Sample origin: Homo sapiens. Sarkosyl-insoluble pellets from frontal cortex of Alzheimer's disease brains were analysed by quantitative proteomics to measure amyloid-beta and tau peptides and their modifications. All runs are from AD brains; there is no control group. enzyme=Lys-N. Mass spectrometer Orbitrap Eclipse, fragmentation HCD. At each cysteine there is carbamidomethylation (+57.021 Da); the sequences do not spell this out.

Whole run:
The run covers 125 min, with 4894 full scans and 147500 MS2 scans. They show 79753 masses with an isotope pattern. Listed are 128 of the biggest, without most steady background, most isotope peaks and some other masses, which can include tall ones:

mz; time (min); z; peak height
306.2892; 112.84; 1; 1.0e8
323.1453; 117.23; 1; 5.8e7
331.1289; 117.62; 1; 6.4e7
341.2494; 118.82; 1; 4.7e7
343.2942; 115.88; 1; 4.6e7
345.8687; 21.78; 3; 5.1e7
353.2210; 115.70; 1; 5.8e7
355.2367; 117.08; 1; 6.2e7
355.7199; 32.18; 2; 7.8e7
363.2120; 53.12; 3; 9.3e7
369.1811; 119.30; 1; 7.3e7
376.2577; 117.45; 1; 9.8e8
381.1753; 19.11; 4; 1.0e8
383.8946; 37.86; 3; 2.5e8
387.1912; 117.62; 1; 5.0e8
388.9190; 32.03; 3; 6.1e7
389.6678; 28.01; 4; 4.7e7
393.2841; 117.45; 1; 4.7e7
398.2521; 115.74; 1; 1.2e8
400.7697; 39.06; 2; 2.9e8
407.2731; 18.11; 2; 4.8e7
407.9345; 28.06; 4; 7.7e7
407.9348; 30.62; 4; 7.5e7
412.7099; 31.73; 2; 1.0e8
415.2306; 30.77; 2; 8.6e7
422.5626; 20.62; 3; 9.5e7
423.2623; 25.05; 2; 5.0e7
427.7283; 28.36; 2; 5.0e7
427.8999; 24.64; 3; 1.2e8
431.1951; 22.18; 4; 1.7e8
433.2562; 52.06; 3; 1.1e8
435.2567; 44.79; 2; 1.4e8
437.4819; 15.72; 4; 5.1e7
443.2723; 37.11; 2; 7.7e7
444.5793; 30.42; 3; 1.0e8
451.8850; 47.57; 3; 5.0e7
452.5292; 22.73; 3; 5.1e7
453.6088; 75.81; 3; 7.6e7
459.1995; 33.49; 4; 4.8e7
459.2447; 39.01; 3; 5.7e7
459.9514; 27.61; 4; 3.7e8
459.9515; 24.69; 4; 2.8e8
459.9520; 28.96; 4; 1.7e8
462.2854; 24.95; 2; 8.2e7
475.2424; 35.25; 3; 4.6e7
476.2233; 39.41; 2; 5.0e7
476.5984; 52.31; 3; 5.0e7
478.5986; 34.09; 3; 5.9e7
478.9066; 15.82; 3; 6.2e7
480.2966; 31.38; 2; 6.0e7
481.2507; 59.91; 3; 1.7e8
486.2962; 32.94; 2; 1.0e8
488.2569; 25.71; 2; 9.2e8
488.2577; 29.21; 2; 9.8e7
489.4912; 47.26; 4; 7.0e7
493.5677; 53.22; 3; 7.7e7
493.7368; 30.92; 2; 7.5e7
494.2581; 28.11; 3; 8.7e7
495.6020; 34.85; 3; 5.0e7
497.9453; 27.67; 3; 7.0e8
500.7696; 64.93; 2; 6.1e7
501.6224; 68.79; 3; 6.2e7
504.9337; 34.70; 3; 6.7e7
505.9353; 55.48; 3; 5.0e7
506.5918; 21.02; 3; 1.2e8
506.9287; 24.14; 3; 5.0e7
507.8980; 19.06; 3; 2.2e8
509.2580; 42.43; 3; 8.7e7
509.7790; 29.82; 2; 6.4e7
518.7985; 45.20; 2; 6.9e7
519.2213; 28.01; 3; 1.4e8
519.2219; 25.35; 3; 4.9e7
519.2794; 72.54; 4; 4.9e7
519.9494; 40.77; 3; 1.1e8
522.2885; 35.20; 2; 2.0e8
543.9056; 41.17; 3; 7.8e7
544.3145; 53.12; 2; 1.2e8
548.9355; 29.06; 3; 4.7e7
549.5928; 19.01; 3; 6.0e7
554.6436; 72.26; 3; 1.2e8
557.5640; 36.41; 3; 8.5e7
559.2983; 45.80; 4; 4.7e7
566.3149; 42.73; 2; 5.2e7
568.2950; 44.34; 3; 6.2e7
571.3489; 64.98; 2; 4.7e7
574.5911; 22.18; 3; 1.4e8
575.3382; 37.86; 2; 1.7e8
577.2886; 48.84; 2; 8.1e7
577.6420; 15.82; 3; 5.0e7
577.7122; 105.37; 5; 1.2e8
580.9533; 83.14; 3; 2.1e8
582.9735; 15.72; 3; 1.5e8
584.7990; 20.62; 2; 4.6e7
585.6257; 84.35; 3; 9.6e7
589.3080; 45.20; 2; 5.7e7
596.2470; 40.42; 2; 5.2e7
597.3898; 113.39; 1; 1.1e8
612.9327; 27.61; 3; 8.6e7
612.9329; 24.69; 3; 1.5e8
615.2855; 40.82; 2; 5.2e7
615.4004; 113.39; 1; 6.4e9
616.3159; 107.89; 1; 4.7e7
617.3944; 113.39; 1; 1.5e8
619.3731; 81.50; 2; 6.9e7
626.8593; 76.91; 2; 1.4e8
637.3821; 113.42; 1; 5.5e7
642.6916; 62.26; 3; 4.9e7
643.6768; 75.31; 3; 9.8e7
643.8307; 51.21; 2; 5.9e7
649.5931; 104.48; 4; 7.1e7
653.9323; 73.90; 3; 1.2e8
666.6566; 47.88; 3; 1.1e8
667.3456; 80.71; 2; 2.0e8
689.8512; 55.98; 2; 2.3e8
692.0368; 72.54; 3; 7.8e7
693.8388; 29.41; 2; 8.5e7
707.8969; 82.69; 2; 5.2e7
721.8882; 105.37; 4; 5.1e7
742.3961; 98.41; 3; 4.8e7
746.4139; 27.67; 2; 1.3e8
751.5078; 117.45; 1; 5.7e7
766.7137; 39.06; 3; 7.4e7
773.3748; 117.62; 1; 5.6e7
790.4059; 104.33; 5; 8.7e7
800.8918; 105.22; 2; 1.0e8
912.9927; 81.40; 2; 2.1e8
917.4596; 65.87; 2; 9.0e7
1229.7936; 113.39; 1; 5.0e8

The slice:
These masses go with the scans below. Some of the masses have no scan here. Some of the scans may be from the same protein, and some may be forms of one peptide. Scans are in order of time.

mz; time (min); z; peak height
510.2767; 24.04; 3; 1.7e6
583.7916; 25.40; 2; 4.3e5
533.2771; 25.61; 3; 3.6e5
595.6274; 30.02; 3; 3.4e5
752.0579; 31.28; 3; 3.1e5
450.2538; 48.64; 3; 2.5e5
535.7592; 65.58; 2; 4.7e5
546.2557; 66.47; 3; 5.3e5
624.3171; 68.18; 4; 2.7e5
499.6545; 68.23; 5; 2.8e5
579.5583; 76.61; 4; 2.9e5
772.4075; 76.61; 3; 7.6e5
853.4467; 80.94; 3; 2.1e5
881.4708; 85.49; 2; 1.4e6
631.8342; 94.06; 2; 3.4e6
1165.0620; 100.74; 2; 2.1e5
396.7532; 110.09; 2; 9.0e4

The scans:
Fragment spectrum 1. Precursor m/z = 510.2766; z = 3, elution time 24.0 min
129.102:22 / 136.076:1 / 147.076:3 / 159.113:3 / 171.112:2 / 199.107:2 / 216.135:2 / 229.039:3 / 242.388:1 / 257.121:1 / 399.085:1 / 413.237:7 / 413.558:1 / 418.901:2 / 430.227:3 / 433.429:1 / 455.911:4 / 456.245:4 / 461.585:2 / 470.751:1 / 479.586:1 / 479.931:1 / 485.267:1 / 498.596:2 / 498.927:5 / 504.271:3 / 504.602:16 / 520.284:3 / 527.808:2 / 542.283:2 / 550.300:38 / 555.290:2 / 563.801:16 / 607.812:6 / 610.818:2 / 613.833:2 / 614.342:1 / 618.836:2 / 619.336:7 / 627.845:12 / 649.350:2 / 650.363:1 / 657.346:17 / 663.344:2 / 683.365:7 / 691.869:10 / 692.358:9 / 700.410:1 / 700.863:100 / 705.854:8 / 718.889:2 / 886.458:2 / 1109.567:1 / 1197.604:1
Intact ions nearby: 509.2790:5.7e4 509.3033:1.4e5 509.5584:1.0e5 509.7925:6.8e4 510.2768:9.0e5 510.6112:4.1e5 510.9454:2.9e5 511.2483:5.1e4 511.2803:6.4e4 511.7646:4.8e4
Top candidate: KSVDGRQIRVDQAG [high]
Marked peaks: y(13)++ = 700.863, y(10)++ = 550.300, y(12)++ = 657.346, p-NH3+++ = 504.602, b(11)++ = 627.845, b(12)++ = 691.869, b(12)-NH3++ = 683.365, b(11)-NH3++ = 619.336, y(11)++ = 607.812, y(2)+ = 147.076, p-H2O+++ = 504.271, b(4)+ = 430.227, b(2)-NH3+ = 199.107, b(11)-H2O++ = 618.836, b(2)+ = 216.135, y(3)-H2O+ = 257.121

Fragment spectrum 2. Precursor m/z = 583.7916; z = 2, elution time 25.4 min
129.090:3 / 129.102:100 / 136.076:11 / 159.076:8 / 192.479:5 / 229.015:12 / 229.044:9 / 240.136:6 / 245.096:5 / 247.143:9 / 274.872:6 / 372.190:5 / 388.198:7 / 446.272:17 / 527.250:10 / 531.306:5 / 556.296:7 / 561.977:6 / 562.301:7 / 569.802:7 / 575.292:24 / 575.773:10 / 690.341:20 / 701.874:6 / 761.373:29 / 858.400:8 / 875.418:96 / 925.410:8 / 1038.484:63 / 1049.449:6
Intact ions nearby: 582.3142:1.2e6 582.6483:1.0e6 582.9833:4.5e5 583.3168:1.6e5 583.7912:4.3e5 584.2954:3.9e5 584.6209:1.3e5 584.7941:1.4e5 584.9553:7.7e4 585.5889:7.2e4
Top candidate: KYNADEARSL [high]
Marked peaks: y(8)+ = 875.418, y(9)+ = 1038.484, y(7)+ = 761.373, y(6)+ = 690.341, y(4)+ = 446.272, imm(Y) = 136.076, y(8)-NH3+ = 858.400, b(3)-H2O+ = 388.198, y(7)-H2O++ = 372.190

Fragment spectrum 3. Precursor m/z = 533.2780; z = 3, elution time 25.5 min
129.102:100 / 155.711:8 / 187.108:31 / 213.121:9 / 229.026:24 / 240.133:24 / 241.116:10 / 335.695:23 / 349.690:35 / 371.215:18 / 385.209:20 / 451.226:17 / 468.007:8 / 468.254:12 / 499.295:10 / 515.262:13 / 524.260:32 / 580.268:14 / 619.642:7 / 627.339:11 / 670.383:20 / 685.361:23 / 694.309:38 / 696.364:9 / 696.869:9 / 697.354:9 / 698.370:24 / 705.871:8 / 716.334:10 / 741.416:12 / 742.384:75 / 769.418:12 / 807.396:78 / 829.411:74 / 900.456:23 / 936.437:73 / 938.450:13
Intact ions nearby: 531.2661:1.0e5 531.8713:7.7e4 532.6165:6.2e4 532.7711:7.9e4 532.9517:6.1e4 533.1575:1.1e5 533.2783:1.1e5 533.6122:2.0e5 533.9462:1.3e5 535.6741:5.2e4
Top candidate: KRMGPGAASGGERPNL [fairly high]
Marked peaks: y(7)+ = 742.384, y(8)+ = 829.411, b(7)++ = 349.690, b(7)+ = 698.370, y(6)+ = 685.361, y(9)+ = 900.456, a(7)+ = 670.383, b(8)++ = 385.209, b(8)+ = 769.418, a(8)+ = 741.416, b(6)+ = 627.339, y(4)+ = 499.295

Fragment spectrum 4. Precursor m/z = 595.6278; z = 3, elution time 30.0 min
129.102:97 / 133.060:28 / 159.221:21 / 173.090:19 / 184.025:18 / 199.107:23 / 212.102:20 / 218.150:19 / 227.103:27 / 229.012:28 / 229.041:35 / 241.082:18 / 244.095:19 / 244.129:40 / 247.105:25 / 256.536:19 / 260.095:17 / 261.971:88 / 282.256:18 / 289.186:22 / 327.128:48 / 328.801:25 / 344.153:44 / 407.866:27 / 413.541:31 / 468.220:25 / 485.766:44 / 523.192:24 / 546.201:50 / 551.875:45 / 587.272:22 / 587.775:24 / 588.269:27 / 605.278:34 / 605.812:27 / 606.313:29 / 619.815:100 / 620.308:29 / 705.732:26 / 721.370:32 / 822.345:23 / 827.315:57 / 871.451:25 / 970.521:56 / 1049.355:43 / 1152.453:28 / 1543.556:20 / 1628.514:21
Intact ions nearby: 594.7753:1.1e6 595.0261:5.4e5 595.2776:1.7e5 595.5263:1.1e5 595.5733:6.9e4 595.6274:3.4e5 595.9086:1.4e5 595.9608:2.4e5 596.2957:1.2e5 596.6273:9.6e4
Top candidate: KQIRCNAVINEDPNN [fairly high]
Marked peaks: b(8)+ = 970.521, y(3)-NH3+ = 327.128, y(3)+ = 344.153, b(8)++ = 485.766, b(12)++ = 721.370, y(1)+ = 133.060, y(2)+ = 247.105, b(7)+ = 871.451

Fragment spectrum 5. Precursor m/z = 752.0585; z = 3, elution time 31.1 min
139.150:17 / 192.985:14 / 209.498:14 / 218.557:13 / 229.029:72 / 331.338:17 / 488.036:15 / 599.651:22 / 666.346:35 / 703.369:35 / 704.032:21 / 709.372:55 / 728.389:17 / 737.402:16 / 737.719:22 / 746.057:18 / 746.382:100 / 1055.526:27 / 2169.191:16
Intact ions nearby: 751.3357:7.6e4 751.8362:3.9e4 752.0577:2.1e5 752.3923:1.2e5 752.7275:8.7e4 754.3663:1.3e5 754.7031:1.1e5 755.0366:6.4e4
Top candidate: none found

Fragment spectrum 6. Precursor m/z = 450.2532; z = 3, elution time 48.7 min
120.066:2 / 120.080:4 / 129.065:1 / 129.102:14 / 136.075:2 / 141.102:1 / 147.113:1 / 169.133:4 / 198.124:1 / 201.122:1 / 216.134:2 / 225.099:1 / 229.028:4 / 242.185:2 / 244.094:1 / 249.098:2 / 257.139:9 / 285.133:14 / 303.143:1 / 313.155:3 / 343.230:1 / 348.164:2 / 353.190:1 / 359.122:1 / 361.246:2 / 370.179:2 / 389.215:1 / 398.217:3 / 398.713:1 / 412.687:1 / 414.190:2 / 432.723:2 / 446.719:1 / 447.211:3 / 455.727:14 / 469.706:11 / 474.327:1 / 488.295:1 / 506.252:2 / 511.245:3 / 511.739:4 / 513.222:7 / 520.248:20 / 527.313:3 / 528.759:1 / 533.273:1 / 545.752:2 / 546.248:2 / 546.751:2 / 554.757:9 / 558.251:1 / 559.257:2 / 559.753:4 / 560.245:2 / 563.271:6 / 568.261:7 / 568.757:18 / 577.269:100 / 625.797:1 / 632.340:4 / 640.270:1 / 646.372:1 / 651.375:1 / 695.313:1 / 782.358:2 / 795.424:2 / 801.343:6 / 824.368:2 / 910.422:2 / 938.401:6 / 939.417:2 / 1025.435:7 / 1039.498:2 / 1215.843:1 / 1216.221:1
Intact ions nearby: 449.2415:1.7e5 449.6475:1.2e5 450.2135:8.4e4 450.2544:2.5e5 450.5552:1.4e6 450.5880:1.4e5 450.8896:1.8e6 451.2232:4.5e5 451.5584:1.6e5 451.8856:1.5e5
Top candidate: KM(+15.99)LVSGAGDIKLT [fairly high]
Marked peaks: b(6)+ = 632.340, y(3)+ = 361.246, y(1)+ = 120.066, y(4)+ = 474.327, y(6)+ = 646.372, b(3)+ = 389.215, y(3)-H2O+ = 343.230, b(4)+ = 488.295

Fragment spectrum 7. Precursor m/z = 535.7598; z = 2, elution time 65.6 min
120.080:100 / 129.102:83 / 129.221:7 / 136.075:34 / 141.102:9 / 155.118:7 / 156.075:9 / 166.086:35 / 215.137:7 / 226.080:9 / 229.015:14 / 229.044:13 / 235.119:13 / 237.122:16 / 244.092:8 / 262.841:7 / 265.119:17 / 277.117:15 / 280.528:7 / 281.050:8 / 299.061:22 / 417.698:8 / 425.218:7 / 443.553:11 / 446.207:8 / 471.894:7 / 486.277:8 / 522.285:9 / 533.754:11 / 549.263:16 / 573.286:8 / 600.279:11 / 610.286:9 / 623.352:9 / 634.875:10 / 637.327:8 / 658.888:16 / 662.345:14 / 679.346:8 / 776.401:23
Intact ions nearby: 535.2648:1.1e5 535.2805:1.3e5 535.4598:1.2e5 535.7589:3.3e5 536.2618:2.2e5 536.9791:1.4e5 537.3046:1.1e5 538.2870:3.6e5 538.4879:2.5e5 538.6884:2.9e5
Top candidate: KFADSLNEF [fairly high]
Marked peaks: imm(F) = 120.080, y(1)+ = 166.086, b(7)+ = 776.401, b(5)+ = 549.263, y(2)-H2O+ = 277.117, b(6)+ = 662.345

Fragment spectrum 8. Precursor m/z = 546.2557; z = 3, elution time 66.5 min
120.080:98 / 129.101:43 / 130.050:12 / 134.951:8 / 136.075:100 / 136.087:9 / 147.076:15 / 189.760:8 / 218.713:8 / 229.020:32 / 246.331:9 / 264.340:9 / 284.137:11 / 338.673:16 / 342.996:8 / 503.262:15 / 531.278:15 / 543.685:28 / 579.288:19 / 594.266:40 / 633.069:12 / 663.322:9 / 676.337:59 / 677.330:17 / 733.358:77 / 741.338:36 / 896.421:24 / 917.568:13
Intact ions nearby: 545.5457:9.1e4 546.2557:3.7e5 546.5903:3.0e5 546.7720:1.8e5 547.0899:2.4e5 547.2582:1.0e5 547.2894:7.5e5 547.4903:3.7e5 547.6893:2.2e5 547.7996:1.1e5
Top candidate: KFASCFYGPFRDAA [fairly high]
Marked peaks: imm(Y) = 136.075, imm(F) = 120.080, y(7)+ = 733.358, y(6)+ = 676.337, b(5)+ = 594.266, b(6)+ = 741.338, y(8)+ = 896.421, y(5)+ = 579.288, y(6)++ = 338.673

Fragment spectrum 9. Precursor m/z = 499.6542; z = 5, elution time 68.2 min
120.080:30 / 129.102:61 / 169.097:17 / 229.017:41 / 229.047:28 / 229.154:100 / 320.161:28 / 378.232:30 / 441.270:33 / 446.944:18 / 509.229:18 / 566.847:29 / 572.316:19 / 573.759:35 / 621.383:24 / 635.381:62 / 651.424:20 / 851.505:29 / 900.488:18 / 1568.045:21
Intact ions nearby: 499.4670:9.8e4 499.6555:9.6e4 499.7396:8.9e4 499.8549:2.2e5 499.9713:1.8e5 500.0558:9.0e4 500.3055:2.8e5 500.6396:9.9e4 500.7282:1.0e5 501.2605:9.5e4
Top candidate: KDERGSAADSEESPAIEAIHLLR [low]
Marked peaks: b(11)++ = 573.759, y(10)+++ = 378.232, y(10)++ = 566.847, y(7)+ = 851.505, y(5)+ = 651.424, b(10)++ = 509.229

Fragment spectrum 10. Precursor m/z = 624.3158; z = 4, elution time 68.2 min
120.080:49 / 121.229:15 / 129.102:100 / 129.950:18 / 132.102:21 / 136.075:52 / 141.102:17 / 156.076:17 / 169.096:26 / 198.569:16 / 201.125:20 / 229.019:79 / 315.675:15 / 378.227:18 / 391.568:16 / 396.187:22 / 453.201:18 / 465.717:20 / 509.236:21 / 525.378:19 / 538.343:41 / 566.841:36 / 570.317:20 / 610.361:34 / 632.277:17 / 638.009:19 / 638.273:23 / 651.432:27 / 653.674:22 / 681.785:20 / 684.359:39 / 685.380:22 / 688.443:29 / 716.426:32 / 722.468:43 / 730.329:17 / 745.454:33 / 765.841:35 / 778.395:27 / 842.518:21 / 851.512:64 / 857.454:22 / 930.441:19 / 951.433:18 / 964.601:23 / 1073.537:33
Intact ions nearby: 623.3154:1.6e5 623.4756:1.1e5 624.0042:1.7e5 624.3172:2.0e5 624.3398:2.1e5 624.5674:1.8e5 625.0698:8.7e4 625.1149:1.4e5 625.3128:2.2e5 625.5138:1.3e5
Top candidate: KDERGSAADSEESPAIEAIHLLR [fairly high]
Marked peaks: y(7)+ = 851.512, y(6)+ = 722.468, y(4)+ = 538.343, y(10)++ = 566.841, b(15)++ = 765.841, y(11)++ = 610.361, y(5)+ = 651.432, b(12)++ = 638.273, y(8)+ = 964.601, b(10)++ = 509.236, b(13)++ = 681.785, b(9)++ = 465.717, b(9)+ = 930.441, y(10)+++ = 378.227, b(14)++ = 730.329

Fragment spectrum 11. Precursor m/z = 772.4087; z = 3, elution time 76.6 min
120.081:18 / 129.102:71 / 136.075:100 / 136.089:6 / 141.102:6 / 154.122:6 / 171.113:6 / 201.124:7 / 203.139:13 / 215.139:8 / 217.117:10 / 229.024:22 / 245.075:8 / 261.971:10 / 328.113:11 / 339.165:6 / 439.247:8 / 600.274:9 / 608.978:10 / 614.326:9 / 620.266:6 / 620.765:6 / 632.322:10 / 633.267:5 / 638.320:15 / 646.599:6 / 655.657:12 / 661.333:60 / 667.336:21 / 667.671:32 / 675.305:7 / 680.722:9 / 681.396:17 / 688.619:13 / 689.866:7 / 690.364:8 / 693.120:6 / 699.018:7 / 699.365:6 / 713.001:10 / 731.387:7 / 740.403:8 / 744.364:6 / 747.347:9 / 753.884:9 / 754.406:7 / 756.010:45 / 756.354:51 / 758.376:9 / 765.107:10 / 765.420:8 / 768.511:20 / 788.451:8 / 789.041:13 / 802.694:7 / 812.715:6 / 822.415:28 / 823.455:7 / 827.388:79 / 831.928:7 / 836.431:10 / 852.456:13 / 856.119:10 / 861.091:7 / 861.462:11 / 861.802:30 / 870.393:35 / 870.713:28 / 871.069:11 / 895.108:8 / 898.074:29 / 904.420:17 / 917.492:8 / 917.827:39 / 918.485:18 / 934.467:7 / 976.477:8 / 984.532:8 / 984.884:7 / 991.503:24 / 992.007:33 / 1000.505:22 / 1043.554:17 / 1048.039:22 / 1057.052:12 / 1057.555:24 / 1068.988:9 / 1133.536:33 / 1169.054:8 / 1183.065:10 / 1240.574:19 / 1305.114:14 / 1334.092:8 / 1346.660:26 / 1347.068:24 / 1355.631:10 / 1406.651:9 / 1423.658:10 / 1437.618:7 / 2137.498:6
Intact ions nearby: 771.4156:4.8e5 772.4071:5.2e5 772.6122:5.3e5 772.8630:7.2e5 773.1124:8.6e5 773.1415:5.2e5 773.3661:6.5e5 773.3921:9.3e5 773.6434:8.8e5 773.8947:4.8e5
Top candidate: KDGNVLLHEMQIQHPTASLIA [fairly high]
Marked peaks: b(18)-NH3++ = 992.007, b(14)++ = 822.415, b(19)++ 13C = 1057.555, b(18)-H2O++ = 991.503, b(18)++ = 1000.505, b(19)-H2O++ = 1048.039, y(2)+ = 203.139, b(19)++ = 1057.052, y(15)-NH3++ = 836.431, b(13)++ = 753.884, b(12)++ 13C = 690.364, b(8)++ = 439.247, b(12)++ = 689.866

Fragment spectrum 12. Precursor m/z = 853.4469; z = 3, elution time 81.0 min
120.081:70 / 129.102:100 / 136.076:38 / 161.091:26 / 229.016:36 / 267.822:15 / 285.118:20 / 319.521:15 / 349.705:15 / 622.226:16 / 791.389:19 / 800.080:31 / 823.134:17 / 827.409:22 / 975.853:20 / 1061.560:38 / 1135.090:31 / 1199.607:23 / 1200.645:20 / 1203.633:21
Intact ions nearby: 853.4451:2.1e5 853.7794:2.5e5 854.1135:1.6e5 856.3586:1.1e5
Top candidate: KQADLYISEGLHPRIITEGFEAA [low]
Marked peaks: b(2)-H2O++ = 120.081, imm(Y) = 136.076, b(19)++ = 1061.560, b(20)++ = 1135.090, y(2)+ = 161.091, b(21)++ = 1199.607, y(11)+ = 1203.633

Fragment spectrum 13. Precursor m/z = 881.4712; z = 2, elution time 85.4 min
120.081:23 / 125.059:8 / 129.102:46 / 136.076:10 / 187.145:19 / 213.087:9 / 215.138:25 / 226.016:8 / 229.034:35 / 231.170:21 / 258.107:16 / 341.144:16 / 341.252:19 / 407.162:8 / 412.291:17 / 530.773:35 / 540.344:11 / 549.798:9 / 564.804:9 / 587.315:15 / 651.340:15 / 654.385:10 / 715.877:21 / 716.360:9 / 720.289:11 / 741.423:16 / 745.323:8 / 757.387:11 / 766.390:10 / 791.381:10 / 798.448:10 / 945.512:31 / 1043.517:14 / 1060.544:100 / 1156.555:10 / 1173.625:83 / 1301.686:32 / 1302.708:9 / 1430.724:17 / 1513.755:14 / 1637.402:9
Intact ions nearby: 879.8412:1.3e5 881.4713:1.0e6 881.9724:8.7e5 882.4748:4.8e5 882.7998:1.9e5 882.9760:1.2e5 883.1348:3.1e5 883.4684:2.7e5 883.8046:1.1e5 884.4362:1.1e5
Top candidate: KVLAQNSGFDLQETLV [high]
Marked peaks: b(10)+ = 1060.544, b(11)+ = 1173.625, b(10)++ = 530.773, b(12)+ = 1301.686, b(9)+ = 945.512, int(TL) = 215.138, imm(F) = 120.081, b(13)++ = 715.877, y(2)+ = 231.170, b(3)+ = 341.252, int(TL-CO) = 187.145, b(4)+ = 412.291, b(13)+ = 1430.724, int(QE) = 258.107, b(7)+ = 741.423, b(11)++ = 587.315, b(12)++ = 651.340, b(10)-NH3+ = 1043.517, b(14)-H2O+ = 1513.755, b(14)-H2O++ = 757.387, b(5)+ = 540.344, b(8)+ = 798.448, b(14)++ = 766.390, b(6)+ = 654.385

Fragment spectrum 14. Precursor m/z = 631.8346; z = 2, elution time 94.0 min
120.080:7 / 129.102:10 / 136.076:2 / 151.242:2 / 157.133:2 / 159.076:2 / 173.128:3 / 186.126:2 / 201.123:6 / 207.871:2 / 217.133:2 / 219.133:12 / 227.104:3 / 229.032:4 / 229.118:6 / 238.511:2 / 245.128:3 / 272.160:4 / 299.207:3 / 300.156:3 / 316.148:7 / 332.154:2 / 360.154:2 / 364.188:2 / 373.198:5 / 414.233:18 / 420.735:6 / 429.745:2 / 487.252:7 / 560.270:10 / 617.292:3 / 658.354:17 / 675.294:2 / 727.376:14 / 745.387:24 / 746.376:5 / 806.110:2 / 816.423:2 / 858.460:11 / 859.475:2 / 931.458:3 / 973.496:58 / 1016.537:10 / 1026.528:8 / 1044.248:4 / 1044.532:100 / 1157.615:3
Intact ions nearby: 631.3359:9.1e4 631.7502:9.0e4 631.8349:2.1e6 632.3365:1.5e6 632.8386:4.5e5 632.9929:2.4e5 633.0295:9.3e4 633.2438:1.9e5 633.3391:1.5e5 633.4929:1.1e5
Top candidate: KGIDPFSLDALS [high]
Marked peaks: b(10)+ = 1044.532, b(9)+ = 973.496, b(7)+ = 745.387, b(4)+ = 414.233, b(6)+ = 658.354, b(7)-H2O+ = 727.376, y(2)+ = 219.133, a(10)+ = 1016.537, int(PFSLD) = 560.270, b(10)-H2O+ = 1026.528, imm(F) = 120.080, int(SLD) = 316.148, b(9)++ = 487.252, b(8)-H2O++ = 420.735, y(2)-H2O+ = 201.123, int(ID) = 229.118, b(7)++ = 373.198, y(3)-H2O+ = 272.160, b(3)+ = 299.207, int(LDA) = 300.156, int(PF) = 245.128, b(11)+ = 1157.615, int(DPF) = 360.154, b(7)-H2O++ = 364.188, b(2)+ = 186.126, int(PF-CO) = 217.133

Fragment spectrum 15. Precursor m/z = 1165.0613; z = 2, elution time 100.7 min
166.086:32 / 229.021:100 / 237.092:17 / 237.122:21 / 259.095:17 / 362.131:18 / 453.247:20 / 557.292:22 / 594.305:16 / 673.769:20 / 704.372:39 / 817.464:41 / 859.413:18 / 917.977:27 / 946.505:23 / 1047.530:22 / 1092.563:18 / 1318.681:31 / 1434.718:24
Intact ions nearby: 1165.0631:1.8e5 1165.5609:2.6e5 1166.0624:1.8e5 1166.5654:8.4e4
Top candidate: KNNLSFIETSALDSTNVEEAF [fairly high]
Marked peaks: b(7)+ = 817.464, b(6)+ = 704.372, y(1)+ = 166.086, b(12)+ = 1318.681, b(17)++ = 917.977, b(8)+ = 946.505, b(9)+ = 1047.530, y(2)+ = 237.122, b(4)-NH3+ = 453.247, b(16)-H2O++ = 859.413, b(11)-H2O++ = 594.305

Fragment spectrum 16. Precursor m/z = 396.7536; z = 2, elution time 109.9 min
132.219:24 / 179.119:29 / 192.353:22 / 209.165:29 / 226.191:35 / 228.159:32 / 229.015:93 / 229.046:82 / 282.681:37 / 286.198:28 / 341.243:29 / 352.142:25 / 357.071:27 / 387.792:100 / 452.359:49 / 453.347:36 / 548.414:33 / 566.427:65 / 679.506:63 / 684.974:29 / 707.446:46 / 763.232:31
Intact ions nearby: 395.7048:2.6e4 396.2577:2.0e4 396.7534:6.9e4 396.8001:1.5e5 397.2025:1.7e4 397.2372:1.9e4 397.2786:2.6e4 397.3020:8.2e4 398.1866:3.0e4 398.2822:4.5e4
Top candidate: unassigned

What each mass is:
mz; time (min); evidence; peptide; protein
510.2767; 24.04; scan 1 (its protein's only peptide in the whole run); KSVDGRQIRVDQAG; CIRBP (rests on one peptide)
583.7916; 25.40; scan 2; KYNADEARSL; EIF1AY (or a close relative)
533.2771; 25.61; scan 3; KRMGPGAASGGERPNL; RAB1B
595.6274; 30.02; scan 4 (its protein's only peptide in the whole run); KQIRCNAVINEDPNN; KIF1A (rests on one peptide)
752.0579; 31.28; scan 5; not assigned; -
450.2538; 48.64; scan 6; KM(+15.99)LVSGAGDIKLT; CCT6A (or a close relative)
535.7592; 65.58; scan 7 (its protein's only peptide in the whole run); KFADSLNEF; ARHGAP26 (rests on one peptide)
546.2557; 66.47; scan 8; KFASCFYGPFRDAA; ALAD
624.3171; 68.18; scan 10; KDERGSAADSEESPAIEAIHLLR; ALAD
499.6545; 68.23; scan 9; KDERGSAADSEESPAIEAIHLLR (uncertain); ALAD, if the peptide is right
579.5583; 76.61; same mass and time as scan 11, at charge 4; KDGNVLLHEMQIQHPTASLIA; CCT6A
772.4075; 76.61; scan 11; KDGNVLLHEMQIQHPTASLIA; CCT6A
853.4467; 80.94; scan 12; KQADLYISEGLHPRIITEGFEAA (uncertain); CCT6A, if the peptide is right
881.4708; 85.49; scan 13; KVLAQNSGFDLQETLV; CCT6A
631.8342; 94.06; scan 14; KGIDPFSLDALS; CCT6A
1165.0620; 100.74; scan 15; KNNLSFIETSALDSTNVEEAF; RAB11B
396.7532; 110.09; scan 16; not assigned; -

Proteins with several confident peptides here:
- Scans 6, 11, 13 and 14: 4 peptides of T-complex protein 1 subunit zeta (CCT6A, P40227). These scans cover residues 45-78, 295-306 and 449-464 of its 531 residues. 1 of the peptides could also come from a close relative. Scan 12 may belong here too.
- Scans 8 and 10: 2 peptides of Delta-aminolevulinic acid dehydratase (ALAD, P13716). These scans cover residues 87-109 and 199-212 of its 330 residues. Scan 9 may belong here too.